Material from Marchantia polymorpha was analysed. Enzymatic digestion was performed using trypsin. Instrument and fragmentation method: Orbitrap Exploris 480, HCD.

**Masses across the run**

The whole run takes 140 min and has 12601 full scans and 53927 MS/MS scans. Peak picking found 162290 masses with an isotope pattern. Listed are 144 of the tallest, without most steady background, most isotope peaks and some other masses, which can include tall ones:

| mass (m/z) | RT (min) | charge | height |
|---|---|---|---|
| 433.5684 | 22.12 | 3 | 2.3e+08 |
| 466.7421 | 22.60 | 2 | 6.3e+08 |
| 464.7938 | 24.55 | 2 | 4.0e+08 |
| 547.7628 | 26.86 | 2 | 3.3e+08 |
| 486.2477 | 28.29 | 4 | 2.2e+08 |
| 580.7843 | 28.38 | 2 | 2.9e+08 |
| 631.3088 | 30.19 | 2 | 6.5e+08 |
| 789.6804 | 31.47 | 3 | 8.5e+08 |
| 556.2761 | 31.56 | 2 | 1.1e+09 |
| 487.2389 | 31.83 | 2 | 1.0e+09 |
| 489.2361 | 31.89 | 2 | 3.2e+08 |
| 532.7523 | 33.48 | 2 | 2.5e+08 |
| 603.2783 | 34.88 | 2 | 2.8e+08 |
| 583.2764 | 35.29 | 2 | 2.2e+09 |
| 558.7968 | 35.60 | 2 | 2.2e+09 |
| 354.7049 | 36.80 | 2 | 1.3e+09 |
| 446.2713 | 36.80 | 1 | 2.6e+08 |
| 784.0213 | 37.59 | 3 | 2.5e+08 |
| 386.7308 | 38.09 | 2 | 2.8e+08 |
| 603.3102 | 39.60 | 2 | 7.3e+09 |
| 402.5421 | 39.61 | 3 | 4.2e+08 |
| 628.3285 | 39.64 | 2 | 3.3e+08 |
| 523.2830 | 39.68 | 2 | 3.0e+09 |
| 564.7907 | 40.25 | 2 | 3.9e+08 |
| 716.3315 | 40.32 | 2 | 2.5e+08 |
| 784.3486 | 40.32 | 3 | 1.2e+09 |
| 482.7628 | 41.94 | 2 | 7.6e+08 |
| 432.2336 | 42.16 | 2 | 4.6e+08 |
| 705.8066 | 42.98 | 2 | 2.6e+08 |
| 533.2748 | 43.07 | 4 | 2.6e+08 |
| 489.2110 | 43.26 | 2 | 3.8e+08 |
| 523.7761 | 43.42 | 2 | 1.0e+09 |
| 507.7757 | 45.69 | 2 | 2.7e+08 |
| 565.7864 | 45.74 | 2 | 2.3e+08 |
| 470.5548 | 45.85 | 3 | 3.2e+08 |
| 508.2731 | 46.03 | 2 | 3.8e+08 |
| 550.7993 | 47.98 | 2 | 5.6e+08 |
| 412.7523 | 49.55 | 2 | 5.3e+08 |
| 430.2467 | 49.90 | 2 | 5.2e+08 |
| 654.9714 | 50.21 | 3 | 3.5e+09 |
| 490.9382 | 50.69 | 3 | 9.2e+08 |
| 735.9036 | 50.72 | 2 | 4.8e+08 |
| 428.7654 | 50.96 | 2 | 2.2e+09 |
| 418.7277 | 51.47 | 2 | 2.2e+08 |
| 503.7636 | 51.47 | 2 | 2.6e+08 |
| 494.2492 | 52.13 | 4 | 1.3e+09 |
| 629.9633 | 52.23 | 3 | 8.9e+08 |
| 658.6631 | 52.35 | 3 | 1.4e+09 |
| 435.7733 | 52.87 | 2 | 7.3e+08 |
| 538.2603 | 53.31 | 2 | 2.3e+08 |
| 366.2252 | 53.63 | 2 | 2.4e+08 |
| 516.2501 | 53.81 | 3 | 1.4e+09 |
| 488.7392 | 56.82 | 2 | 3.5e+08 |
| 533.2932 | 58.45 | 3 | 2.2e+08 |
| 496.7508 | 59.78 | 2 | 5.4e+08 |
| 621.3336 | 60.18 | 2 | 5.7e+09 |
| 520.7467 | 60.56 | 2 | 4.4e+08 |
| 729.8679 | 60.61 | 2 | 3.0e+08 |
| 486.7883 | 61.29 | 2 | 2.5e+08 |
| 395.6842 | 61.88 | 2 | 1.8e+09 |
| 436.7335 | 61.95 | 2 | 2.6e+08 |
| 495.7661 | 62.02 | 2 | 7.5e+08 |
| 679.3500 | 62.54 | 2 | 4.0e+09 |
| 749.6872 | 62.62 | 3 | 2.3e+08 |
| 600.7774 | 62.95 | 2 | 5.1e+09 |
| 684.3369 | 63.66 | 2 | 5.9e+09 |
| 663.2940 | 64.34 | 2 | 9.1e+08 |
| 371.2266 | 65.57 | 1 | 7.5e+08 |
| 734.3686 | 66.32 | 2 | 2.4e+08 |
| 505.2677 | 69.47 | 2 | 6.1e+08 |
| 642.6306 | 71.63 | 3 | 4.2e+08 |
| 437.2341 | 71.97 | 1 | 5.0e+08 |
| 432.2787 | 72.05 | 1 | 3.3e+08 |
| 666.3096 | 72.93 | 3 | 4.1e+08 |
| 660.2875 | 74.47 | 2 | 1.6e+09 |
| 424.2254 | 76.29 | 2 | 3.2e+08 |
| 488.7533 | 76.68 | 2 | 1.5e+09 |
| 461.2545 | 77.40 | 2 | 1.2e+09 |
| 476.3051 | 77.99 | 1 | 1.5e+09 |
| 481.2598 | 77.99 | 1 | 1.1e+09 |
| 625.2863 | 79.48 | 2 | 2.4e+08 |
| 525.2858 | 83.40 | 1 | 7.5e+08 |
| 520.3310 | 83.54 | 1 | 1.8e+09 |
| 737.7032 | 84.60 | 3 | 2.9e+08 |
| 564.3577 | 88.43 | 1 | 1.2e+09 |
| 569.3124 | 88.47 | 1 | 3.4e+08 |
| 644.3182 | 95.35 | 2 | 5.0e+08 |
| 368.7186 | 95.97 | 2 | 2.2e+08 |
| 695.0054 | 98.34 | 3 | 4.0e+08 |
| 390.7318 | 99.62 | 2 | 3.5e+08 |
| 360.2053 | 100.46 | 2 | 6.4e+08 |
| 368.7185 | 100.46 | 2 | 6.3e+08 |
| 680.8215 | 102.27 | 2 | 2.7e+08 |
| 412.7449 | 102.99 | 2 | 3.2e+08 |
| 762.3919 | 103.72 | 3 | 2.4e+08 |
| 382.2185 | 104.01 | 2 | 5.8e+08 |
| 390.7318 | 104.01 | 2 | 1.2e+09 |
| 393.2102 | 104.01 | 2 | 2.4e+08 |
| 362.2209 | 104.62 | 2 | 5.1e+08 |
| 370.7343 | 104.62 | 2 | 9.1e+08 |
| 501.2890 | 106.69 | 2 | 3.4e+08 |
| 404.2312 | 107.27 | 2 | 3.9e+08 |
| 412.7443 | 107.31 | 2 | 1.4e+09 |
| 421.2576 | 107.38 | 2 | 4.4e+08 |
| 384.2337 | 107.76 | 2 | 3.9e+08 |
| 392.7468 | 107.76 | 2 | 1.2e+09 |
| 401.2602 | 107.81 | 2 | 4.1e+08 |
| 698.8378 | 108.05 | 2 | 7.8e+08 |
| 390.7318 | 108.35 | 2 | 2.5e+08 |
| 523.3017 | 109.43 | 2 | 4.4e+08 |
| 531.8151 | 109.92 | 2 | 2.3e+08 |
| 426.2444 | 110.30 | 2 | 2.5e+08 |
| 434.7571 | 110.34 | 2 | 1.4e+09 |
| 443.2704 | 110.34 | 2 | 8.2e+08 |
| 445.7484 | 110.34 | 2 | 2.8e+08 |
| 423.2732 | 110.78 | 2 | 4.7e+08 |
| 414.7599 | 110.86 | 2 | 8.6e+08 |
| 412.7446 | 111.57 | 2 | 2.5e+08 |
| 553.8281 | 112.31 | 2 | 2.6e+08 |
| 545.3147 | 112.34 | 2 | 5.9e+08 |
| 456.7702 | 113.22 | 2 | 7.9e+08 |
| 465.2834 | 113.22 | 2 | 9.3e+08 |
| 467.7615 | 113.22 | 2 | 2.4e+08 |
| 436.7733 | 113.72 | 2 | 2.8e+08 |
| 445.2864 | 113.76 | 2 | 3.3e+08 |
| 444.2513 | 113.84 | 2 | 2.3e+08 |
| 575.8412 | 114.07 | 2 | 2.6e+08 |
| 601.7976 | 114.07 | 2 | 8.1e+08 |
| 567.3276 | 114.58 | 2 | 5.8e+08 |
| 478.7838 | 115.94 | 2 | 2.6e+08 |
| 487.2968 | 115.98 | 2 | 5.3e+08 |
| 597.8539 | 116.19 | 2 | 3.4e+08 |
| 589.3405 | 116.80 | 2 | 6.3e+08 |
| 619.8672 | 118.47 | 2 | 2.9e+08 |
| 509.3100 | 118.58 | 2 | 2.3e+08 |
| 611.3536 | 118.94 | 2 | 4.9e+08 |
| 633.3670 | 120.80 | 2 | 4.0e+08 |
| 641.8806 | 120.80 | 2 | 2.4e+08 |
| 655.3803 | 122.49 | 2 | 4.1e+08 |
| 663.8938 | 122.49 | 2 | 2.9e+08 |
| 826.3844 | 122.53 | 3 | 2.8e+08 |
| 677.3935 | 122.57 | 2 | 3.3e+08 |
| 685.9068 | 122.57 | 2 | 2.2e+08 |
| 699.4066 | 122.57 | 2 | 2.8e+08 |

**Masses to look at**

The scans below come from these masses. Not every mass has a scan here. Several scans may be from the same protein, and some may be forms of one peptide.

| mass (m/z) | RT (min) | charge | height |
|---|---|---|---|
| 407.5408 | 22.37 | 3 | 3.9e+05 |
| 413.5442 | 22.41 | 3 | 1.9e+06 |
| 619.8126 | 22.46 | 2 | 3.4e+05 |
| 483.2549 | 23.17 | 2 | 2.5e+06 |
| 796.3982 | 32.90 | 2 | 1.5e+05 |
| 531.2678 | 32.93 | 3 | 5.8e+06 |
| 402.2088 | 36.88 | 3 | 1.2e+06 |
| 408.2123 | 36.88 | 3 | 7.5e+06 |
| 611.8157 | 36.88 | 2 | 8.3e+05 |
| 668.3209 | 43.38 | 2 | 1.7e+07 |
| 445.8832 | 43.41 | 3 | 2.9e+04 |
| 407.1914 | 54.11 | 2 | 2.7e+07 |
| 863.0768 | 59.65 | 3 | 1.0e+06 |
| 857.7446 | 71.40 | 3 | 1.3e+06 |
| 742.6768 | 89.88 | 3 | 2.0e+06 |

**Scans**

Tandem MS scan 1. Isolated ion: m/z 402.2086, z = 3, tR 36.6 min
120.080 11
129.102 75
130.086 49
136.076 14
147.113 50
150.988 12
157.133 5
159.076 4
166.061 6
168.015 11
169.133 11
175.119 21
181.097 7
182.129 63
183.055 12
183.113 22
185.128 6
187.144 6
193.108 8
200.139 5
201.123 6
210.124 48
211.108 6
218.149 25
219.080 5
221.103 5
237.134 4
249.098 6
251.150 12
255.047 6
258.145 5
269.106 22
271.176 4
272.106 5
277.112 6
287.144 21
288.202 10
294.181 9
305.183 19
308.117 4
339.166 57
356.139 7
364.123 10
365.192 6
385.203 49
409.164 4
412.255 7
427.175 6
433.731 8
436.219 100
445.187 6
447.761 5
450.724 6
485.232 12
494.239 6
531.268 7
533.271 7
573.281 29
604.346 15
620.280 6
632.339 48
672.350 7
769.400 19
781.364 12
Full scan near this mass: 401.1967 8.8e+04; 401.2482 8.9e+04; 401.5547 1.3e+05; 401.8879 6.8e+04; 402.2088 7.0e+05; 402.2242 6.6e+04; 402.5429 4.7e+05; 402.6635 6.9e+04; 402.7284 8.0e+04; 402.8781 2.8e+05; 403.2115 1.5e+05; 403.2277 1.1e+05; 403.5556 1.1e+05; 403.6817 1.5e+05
Proposed peptide: QVE[Dehydrated]PPVHMSAK
Posterior probability: 90%
Marked peaks: 129.102 -> y1-H2O; 130.086 -> y1-NH3; 147.113 -> y1; 159.076 -> int SA; 200.139 -> a2; 201.123 -> y2-NH3; 210.124 -> b2-H2O; 211.108 -> b2-NH3; 218.149 -> y2; 219.080 -> int MS; 237.134 -> int VH; 269.106 -> int HM; 287.144 -> y5++; 294.181 -> int PPV; 305.183 -> y3; 339.166 -> b3; 356.139 -> int HMS; 385.203 -> b7++; 427.175 -> int HMSA; 433.731 -> y8++; 436.219 -> b4; 450.724 -> b8++; 485.232 -> b9-H2O++; 494.239 -> b9++; 533.271 -> b5; 573.281 -> y5; 604.346 -> a6; 632.339 -> b6; 672.350 -> y6; 769.400 -> b7

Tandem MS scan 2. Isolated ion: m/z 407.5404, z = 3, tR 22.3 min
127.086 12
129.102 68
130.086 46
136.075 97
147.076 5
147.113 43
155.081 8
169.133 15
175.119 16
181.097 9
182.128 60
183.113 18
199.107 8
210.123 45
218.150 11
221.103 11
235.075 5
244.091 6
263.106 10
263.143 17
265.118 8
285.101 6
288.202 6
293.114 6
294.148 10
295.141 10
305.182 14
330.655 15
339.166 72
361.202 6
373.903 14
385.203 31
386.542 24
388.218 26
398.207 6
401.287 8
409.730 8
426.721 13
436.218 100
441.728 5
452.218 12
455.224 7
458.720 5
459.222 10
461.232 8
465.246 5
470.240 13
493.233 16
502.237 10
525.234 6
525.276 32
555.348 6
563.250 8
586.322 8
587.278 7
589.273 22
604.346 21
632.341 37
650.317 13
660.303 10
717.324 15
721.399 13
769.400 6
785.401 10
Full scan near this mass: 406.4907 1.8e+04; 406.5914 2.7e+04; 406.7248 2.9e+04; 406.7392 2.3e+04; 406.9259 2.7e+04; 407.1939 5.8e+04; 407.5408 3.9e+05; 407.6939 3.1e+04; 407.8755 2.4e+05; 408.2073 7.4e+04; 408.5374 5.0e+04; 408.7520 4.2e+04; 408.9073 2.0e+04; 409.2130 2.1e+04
Against scan 1, this peptide measures about 16.00 Da heavier. The peaks in common include that scan's b3, b4, b6, b7, b7++, y1, y2 and y3. Moved by the same mass, divided by the ion's charge: that scan's b8++ to 458.720, b9++ to 502.237, y5 to 589.273, y5++ to 295.141, y8++ to 441.728.
Proposed peptide: QVE[Dehydrated]PPVHM[Oxidation]SAK
Posterior probability: 85%
Marked peaks: 129.102 -> y1-H2O; 130.086 -> y1-NH3; 147.113 -> y1; 210.123 -> b2-H2O; 218.150 -> y2; 235.075 -> int M[Oxidation]S; 263.143 -> y5-CH4SO++; 285.101 -> int HM[Oxidation]; 295.141 -> y5++; 305.182 -> y3; 339.166 -> b3; 385.203 -> b7++; 388.218 -> y4-CH4SO; 409.730 -> y8-CH4SO++; 436.218 -> b4; 441.728 -> y8++; 452.218 -> y4; 458.720 -> b8++; 493.233 -> b9-H2O++; 502.237 -> b9++; 525.276 -> y5-CH4SO; 589.273 -> y5; 604.346 -> a6; 632.341 -> b6; 721.399 -> y7-CH4SO; 769.400 -> b7; 785.401 -> y7

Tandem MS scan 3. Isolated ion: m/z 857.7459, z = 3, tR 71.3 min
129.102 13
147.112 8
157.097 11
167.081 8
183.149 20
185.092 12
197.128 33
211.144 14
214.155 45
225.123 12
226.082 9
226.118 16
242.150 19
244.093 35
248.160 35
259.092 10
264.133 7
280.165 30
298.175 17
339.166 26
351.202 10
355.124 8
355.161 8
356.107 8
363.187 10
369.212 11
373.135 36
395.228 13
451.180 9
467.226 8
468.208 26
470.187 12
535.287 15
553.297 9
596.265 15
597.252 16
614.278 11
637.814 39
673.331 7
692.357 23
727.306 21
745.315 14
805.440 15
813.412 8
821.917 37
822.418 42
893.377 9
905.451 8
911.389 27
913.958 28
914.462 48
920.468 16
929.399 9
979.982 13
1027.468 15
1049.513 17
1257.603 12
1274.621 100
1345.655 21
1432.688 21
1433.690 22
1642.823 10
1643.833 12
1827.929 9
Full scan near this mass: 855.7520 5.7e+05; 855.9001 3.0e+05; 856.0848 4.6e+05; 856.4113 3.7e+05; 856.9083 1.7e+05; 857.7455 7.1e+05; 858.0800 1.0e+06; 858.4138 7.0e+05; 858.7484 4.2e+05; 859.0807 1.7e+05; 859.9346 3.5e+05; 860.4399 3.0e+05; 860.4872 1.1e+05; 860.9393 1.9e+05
Proposed peptide: QLNEEMPSPLSAPQEDISNKDTK
Posterior probability: 99%
Marked peaks: 129.102 -> y1-H2O; 147.112 -> y1; 157.097 -> int PS-CO; 167.081 -> int PS-H2O; 183.149 -> int PL-CO; 185.092 -> int PS; 211.144 -> int PL; 214.155 -> a2; 225.123 -> b2-NH3; 226.082 -> int NE-H2O; 226.118 -> int PQ; 242.150 -> b2; 244.093 -> int NE; 248.160 -> y2; 259.092 -> int EE; 280.165 -> int SPL-H2O; 298.175 -> int SPL; 339.166 -> b3-NH3; 355.124 -> int NEE-H2O; 355.161 -> int PQE; 363.187 -> y3; 369.212 -> int PLSA; 373.135 -> int NEE; 395.228 -> int PSPL; 467.226 -> b4-H2O; 468.208 -> b4-NH3; 470.187 -> int PQED; 553.297 -> int PSPLSA; 596.265 -> b5-H2O; 597.252 -> b5-NH3; 614.278 -> b5; 637.814 -> y11++; 673.331 -> y12++; 692.357 -> y6; 727.306 -> b6-H2O; 745.315 -> b6; 805.440 -> y7; 821.917 -> y15++; 822.418 -> y15++ M+1; 905.451 -> y17-NH3++; 911.389 -> b8-H2O; 913.958 -> y17++; 914.462 -> y17++ M+1; 920.468 -> y8; 929.399 -> b8; 1049.513 -> y9; 1257.603 -> y11-NH3; 1274.621 -> y11; 1345.655 -> y12; 1432.688 -> y13; 1433.690 -> y13 M+1; 1642.823 -> y15; 1643.833 -> y15 M+1

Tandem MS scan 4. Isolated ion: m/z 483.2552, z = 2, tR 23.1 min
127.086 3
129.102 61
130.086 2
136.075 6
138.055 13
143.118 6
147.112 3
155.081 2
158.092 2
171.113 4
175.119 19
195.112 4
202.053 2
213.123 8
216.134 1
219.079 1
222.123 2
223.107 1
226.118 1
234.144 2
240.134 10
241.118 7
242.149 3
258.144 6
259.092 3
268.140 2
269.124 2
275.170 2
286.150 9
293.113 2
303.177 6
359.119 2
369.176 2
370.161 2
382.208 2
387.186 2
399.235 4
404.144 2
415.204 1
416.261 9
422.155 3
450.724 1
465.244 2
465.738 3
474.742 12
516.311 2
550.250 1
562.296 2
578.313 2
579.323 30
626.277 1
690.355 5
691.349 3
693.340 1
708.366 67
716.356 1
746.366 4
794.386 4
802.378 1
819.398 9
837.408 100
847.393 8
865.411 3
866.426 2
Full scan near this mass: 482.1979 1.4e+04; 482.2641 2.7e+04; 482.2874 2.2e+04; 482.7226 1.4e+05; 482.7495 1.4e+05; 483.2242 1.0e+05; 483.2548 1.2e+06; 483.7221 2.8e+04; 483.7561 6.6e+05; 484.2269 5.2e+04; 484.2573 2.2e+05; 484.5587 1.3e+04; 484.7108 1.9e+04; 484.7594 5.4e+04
Proposed peptide: KEEYLQR
Posterior probability: 99%
Marked peaks: 136.075 -> immonium Y; 158.092 -> y1-NH3; 175.119 -> y1; 240.134 -> b2-H2O; 241.118 -> b2-NH3; 242.149 -> int LQ; 258.144 -> b2; 259.092 -> int EE; 286.150 -> y2-NH3; 293.113 -> int EY; 303.177 -> y2; 369.176 -> b3-H2O; 370.161 -> b3-NH3; 387.186 -> b3; 399.235 -> y3-NH3; 404.144 -> int EEY-H2O; 416.261 -> y3; 422.155 -> int EEY; 474.742 -> parent-NH3++; 550.250 -> b4; 562.296 -> y4-NH3; 579.323 -> y4; 690.355 -> y5-H2O; 708.366 -> y5; 819.398 -> y6-H2O; 837.408 -> y6

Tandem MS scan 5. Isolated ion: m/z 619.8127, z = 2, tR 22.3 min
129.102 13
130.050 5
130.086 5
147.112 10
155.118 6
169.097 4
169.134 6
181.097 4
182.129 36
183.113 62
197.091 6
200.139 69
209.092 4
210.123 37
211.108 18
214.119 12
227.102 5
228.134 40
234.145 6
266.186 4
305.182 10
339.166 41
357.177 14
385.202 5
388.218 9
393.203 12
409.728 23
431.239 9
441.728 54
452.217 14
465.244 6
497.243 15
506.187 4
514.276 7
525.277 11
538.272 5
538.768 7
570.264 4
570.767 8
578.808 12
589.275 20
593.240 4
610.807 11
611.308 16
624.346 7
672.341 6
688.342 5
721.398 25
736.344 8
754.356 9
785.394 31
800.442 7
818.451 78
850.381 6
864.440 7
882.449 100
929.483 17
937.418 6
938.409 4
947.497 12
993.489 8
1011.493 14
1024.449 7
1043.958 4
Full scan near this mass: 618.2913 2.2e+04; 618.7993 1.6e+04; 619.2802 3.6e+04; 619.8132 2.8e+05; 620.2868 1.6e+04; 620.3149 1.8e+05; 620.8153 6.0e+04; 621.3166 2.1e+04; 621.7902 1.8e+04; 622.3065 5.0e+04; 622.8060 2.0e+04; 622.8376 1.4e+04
Relative to scan 2, this peptide measures about 18.01 Da heavier. Recurring here: scan 2's y1, y3, y4, y5, y7 and y8++. Moved by the same mass: that scan's b3 to 357.177.
Proposed peptide: QVEPPVHM[Oxidation]SAK
Posterior probability: 99%
Marked peaks: 129.102 -> y1-H2O; 130.086 -> y1-NH3; 147.112 -> y1; 200.139 -> a2; 209.092 -> int EP-H2O; 210.123 -> b2-H2O; 211.108 -> b2-NH3; 227.102 -> int EP; 228.134 -> b2; 305.182 -> y3; 339.166 -> b3-H2O; 357.177 -> b3; 385.202 -> b7-H2O++; 388.218 -> y4-CH4SO; 393.203 -> y7++; 409.728 -> y8-CH4SO++; 431.239 -> int PPVH; 441.728 -> y8++; 452.217 -> y4; 497.243 -> y9-H2O++; 525.277 -> y5-CH4SO; 589.275 -> y5; 610.807 -> parent-H2O++; 611.308 -> parent-H2O++ M+1; 624.346 -> y6-CH4SO; 688.342 -> y6; 721.398 -> y7-CH4SO; 785.394 -> y7; 818.451 -> y8-CH4SO; 864.440 -> y8-H2O; 882.449 -> y8; 947.497 -> y9-CH4SO; 993.489 -> y9-H2O; 1011.493 -> y9

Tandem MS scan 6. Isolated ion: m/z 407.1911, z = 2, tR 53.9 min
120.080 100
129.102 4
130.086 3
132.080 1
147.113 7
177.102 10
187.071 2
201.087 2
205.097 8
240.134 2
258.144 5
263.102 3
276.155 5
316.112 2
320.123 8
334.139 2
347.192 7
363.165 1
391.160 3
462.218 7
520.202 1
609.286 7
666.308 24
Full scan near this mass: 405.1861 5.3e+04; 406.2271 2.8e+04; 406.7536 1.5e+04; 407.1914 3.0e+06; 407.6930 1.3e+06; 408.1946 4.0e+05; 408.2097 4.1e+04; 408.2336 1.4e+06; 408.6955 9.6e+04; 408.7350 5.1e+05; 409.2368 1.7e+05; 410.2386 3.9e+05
Proposed peptide: FGFDAEK
Posterior probability: 99%
Marked peaks: 120.080 -> immonium F; 129.102 -> y1-H2O; 130.086 -> y1-NH3; 147.113 -> y1; 177.102 -> a2; 187.071 -> int DA; 201.087 -> int AE; 205.097 -> b2; 258.144 -> y2-H2O; 263.102 -> int FD; 276.155 -> y2; 316.112 -> int DAE; 320.123 -> int GFD; 334.139 -> int FDA; 347.192 -> y3; 391.160 -> int GFDA; 462.218 -> y4; 609.286 -> y5; 666.308 -> y6

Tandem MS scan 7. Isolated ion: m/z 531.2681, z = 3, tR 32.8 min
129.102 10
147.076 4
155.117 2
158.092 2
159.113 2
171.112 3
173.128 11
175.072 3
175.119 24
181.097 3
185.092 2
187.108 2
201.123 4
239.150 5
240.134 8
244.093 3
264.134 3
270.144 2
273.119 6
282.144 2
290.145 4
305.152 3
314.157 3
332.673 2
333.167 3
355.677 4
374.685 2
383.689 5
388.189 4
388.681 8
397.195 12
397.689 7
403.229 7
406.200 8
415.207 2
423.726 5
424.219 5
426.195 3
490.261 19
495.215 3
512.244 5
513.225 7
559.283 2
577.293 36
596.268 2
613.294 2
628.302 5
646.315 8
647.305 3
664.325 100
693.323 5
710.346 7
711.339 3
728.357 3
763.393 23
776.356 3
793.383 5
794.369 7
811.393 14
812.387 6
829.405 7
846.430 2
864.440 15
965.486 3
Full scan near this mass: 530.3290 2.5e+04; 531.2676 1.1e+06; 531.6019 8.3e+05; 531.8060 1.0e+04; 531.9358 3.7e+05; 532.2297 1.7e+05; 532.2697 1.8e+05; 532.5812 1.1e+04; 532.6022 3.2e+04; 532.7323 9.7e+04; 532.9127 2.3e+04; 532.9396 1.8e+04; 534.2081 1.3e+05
Proposed peptide: QKGESPTTVSSSIDR
Posterior probability: 99%
Marked peaks: 147.076 -> int SS-CO; 158.092 -> y1-NH3; 159.113 -> int VS-CO; 173.128 -> int TV-CO; 175.072 -> int SS; 175.119 -> y1; 185.092 -> int SP; 187.108 -> int VS; 201.123 -> int TV; 239.150 -> b2-H2O; 240.134 -> b2-NH3; 273.119 -> y2-NH3; 290.145 -> y2; 305.152 -> b6-H2O++; 314.157 -> b6++; 355.677 -> b7-H2O++; 403.229 -> y3; 406.200 -> b8-H2O++; 415.207 -> b8++; 426.195 -> b4-NH3; 490.261 -> y4; 512.244 -> b5-H2O; 513.225 -> b5-NH3; 559.283 -> y5-H2O; 577.293 -> y5; 646.315 -> y6-H2O; 664.325 -> y6; 710.346 -> b7-H2O; 728.357 -> b7; 763.393 -> y7; 811.393 -> b8-H2O; 829.405 -> b8; 846.430 -> y8-H2O; 864.440 -> y8; 965.486 -> y9

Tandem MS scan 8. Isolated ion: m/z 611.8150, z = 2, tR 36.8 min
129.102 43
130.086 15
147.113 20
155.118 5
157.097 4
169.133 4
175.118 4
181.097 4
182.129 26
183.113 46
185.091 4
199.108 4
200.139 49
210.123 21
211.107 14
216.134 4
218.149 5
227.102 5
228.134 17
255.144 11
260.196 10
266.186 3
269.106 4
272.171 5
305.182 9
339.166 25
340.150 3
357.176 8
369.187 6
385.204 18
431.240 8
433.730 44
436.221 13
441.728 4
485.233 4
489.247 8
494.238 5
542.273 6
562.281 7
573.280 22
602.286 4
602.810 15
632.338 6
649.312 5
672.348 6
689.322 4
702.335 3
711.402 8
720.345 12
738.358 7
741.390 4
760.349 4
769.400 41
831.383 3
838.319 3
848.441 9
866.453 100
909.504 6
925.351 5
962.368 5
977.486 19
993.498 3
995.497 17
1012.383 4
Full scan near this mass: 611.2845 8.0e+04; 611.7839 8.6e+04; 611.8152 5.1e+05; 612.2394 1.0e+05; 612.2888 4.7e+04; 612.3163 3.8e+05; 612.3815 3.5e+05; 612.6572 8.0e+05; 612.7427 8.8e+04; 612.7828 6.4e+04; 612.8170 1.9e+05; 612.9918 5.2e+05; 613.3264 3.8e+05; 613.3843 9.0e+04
Compared with scan 5, this peptide measures about 16.00 Da lighter. The peaks in common include scan 5's b2, b3, y1 and y3. Moved by the same mass, divided by the ion's charge: that scan's y4 to 436.221, y5 to 573.280, y6 to 672.348, y7 to 769.400, y7++ to 385.204.
Proposed peptide: QVEPPVHMSAK
Posterior probability: 99%
Marked peaks: 129.102 -> y1-H2O; 130.086 -> y1-NH3; 147.113 -> y1; 199.108 -> int EP-CO; 200.139 -> a2; 210.123 -> b2-H2O; 211.107 -> b2-NH3; 218.149 -> y2; 227.102 -> int EP; 228.134 -> b2; 269.106 -> int HM; 305.182 -> y3; 339.166 -> b3-H2O; 340.150 -> b3-NH3; 357.176 -> b3; 385.204 -> y7++; 431.240 -> int PPVH; 433.730 -> y8++; 436.221 -> y4; 489.247 -> y9-H2O++; 494.238 -> b9-H2O++; 562.281 -> int PPVHM; 573.280 -> y5; 602.810 -> parent-H2O++; 632.338 -> b6-H2O; 649.312 -> int PPVHMS; 672.348 -> y6; 769.400 -> y7; 848.441 -> y8-H2O; 866.453 -> y8; 977.486 -> y9-H2O; 995.497 -> y9

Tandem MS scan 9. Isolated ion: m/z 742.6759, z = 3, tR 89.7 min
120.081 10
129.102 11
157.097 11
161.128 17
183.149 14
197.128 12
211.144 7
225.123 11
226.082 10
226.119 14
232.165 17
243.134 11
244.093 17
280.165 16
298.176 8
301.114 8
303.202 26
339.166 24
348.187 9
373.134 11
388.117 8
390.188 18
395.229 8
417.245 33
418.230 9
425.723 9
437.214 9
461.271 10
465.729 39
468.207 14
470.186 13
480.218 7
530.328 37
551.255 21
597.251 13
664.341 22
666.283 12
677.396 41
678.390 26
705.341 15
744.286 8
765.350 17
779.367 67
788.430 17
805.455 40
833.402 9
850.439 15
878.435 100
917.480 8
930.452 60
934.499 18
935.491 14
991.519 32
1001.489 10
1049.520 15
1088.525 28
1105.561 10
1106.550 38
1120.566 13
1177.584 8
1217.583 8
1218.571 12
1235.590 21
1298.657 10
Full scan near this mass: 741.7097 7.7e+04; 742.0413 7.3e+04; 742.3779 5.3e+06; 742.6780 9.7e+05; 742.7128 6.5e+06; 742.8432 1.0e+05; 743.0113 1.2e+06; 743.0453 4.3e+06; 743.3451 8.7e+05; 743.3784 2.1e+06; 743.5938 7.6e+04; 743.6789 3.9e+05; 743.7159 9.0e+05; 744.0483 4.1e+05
Proposed peptide: [Gln->pyro-Glu]-QLNEEM[Oxidation]PSPLSAPQEDISNK
Posterior probability: 99%
Marked peaks: 129.102 -> y1-H2O; 197.128 -> a2; 225.123 -> b2; 280.165 -> int SPL-H2O; 298.176 -> int SPL; 339.166 -> b3; 348.187 -> y3; 373.134 -> int NEE; 395.229 -> int PSPL; 461.271 -> y4; 465.729 -> y8++; 468.207 -> b4; 470.186 -> int PQED; 597.251 -> b5; 705.341 -> y6; 744.286 -> b6; 833.402 -> y7; 930.452 -> y8; 1001.489 -> y9; 1088.525 -> y10; 1298.657 -> y12

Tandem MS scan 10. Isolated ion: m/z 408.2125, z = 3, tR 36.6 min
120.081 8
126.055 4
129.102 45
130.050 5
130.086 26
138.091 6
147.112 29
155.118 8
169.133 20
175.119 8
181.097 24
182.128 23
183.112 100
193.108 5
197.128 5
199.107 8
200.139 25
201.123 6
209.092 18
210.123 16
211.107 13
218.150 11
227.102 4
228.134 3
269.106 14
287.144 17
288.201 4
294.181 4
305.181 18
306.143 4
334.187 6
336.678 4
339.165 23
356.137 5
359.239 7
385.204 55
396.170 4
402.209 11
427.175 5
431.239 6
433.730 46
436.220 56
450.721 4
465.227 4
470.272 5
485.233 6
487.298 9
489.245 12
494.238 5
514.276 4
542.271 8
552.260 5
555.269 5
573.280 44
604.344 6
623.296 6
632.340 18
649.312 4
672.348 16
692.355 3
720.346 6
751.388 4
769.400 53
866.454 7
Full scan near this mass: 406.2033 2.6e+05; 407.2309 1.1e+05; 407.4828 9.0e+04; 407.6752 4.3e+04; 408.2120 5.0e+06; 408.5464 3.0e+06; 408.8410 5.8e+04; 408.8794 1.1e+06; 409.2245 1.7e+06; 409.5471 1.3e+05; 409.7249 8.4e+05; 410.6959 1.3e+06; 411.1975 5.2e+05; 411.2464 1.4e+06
The same neutral mass as scan 8, at another charge and at about the same time. The peaks in common include scan 8's y3, y4, y5, y6, y7, y7++, y8 and y8++.
Proposed peptide: QVEPPVHMSAK
Posterior probability: 99%
Marked peaks: 129.102 -> y1-H2O; 130.086 -> y1-NH3; 147.112 -> y1; 169.133 -> int PV-CO; 197.128 -> int PV; 199.107 -> int EP-CO; 200.139 -> a2; 201.123 -> y2-NH3; 209.092 -> int EP-H2O; 210.123 -> b2-H2O; 211.107 -> b2-NH3; 218.150 -> y2; 227.102 -> int EP; 228.134 -> b2; 269.106 -> int HM; 287.144 -> y5++; 294.181 -> int PPV; 305.181 -> y3; 334.187 -> int PVH; 336.678 -> y6++; 339.165 -> b3-H2O; 356.137 -> int HMS; 385.204 -> y7++; 402.209 -> parent-H2O+++; 427.175 -> int HMSA; 431.239 -> int PPVH; 433.730 -> y8++; 436.220 -> y4; 450.721 -> b8-H2O++; 465.227 -> int PVHM; 489.245 -> y9-H2O++; 494.238 -> b9-H2O++; 552.260 -> int PVHMS; 555.269 -> y5-H2O; 573.280 -> y5; 623.296 -> int PVHMSA; 632.340 -> b6-H2O; 649.312 -> int PPVHMS; 672.348 -> y6; 751.388 -> y7-H2O; 769.400 -> y7; 866.454 -> y8

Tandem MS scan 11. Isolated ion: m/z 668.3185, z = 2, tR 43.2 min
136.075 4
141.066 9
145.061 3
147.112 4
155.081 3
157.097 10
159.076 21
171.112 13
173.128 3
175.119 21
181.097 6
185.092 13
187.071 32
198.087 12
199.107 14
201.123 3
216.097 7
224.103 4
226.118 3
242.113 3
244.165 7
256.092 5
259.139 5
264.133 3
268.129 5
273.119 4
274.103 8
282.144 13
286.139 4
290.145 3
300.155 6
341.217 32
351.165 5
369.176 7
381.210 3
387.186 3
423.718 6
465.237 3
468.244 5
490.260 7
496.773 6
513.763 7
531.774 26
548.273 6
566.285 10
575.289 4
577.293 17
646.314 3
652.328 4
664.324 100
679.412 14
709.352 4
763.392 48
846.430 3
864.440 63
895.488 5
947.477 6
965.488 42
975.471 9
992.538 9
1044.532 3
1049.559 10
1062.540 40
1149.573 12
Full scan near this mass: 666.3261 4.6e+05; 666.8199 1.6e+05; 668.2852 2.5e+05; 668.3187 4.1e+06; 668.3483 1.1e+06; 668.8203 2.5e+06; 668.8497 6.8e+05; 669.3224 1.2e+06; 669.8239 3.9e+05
Relative to scan 7, this peptide measures about 256.16 Da lighter. Shared peaks include that scan's y1, y2, y4, y5, y6, y7, y8 and y9.
Proposed peptide: GESPTTVSSSIDR
Posterior probability: 99%
Marked peaks: 157.097 -> int SP-CO; 159.076 -> a2; 171.112 -> int PT-CO; 173.128 -> int TV-CO; 175.119 -> y1; 181.097 -> int PT-H2O; 185.092 -> int SP; 187.071 -> b2; 199.107 -> int PT; 201.123 -> int TV; 256.092 -> b3-H2O; 268.129 -> int SPT-H2O; 273.119 -> y2-NH3; 274.103 -> b3; 282.144 -> int PTT-H2O; 286.139 -> int SPT; 290.145 -> y2; 300.155 -> int PTT; 387.186 -> int SPTT; 423.718 -> y8-H2O++; 490.260 -> y4; 531.774 -> y10++; 566.285 -> y11-H2O++; 575.289 -> y11++; 577.293 -> y5; 646.314 -> y6-H2O; 664.324 -> y6; 763.392 -> y7; 846.430 -> y8-H2O; 864.440 -> y8; 947.477 -> y9-H2O; 965.488 -> y9; 1044.532 -> y10-H2O; 1062.540 -> y10; 1149.573 -> y11

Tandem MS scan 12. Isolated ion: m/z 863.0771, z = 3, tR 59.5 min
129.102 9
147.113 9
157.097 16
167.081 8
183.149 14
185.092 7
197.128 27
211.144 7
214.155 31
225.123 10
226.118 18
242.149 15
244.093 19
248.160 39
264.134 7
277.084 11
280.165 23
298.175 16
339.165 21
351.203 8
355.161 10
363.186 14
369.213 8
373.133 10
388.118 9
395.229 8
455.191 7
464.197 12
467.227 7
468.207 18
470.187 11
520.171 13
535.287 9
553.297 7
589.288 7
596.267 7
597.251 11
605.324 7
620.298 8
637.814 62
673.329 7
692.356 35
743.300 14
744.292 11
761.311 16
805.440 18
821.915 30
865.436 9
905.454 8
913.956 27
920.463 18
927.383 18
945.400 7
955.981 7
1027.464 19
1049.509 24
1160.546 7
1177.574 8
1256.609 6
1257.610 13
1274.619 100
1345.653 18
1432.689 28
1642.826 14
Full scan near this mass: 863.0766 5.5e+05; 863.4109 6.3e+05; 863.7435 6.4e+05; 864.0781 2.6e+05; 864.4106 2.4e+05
Compared with scan 3, the neutral mass is about 15.99 Da heavier. Shared peaks include that scan's y11, y11++, y12, y12++, y13, y15, y15++ and y17++. Moved by the same mass: scan 3's b6 to 761.311, b8 to 945.400.
Proposed peptide: QLNEEM[Oxidation]PSPLSAPQEDISNKDTK
Posterior probability: 99%
Marked peaks: 129.102 -> y1-H2O; 147.113 -> y1; 157.097 -> int PS-CO; 167.081 -> int PS-H2O; 183.149 -> int PL-CO; 185.092 -> int PS; 211.144 -> int PL; 214.155 -> a2; 225.123 -> b2-NH3; 226.118 -> int PQ; 242.149 -> b2; 244.093 -> int NE; 248.160 -> y2; 277.084 -> int EM[Oxidation]; 280.165 -> int SPL-H2O; 298.175 -> int SPL; 339.165 -> b3-NH3; 355.161 -> int PQE; 363.186 -> y3; 369.213 -> int PLSA; 373.133 -> int NEE; 395.229 -> int PSPL; 467.227 -> b4-H2O; 468.207 -> b4-NH3; 470.187 -> int PQED; 520.171 -> int NEEM[Oxidation]; 553.297 -> int PSPLSA; 589.288 -> y10++; 596.267 -> b5-H2O; 597.251 -> b5-NH3; 605.324 -> y5; 637.814 -> y11++; 673.329 -> y12++; 692.356 -> y6; 743.300 -> b6-H2O; 744.292 -> b6-NH3; 761.311 -> b6; 805.440 -> y7; 821.915 -> y15++; 865.436 -> y16++; 913.956 -> y17++; 920.463 -> y8; 927.383 -> b8-H2O; 945.400 -> b8; 1049.509 -> y9; 1160.546 -> y10-NH3; 1177.574 -> y10; 1256.609 -> y11-H2O; 1274.619 -> y11; 1345.653 -> y12; 1432.689 -> y13; 1642.826 -> y15

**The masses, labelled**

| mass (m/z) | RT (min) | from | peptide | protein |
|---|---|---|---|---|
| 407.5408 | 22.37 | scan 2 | QVE[Dehydrated]PPVHM[Oxidation]SAK | Uncharacterized protein (A0A176WCI0) |
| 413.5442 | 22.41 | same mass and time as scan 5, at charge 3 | QVEPPVHM[Oxidation]SAK | Uncharacterized protein (A0A176WCI0) |
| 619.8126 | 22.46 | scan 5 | QVEPPVHM[Oxidation]SAK | Uncharacterized protein (A0A176WCI0) |
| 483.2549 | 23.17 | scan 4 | KEEYLQR | Uncharacterized protein (A0A176WCI0) |
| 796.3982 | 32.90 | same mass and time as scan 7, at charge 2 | QKGESPTTVSSSIDR | Uncharacterized protein (A0A176WCI0) |
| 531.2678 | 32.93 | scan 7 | QKGESPTTVSSSIDR | Uncharacterized protein (A0A176WCI0) |
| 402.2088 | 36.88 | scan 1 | QVE[Dehydrated]PPVHMSAK | Uncharacterized protein (A0A176WCI0) |
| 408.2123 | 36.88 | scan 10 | QVEPPVHMSAK | Uncharacterized protein (A0A176WCI0) |
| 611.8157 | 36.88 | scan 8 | QVEPPVHMSAK | Uncharacterized protein (A0A176WCI0) |
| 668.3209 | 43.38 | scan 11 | GESPTTVSSSIDR | Uncharacterized protein (A0A176WCI0) |
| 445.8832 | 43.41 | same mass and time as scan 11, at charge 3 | GESPTTVSSSIDR | Uncharacterized protein (A0A176WCI0) |
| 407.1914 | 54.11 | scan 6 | FGFDAEK | Uncharacterized protein (A0A176WCI0) |
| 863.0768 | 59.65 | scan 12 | QLNEEM[Oxidation]PSPLSAPQEDISNKDTK | Uncharacterized protein (A0A176WCI0) |
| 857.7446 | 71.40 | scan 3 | QLNEEMPSPLSAPQEDISNKDTK | Uncharacterized protein (A0A176WCI0) |
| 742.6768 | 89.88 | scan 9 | [Gln->pyro-Glu]-QLNEEM[Oxidation]PSPLSAPQEDISNK | Uncharacterized protein (A0A176WCI0) |

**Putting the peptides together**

- Scans 1, 2, 3, 4, 5, 6, 7, 8, 9, 10, 11 and 12: 7 peptides of Uncharacterized protein (AXG93_773s1860, A0A176WCI0). These scans cover residues 128-134, 261-267, 290-304 and 321-354 of its 400 residues.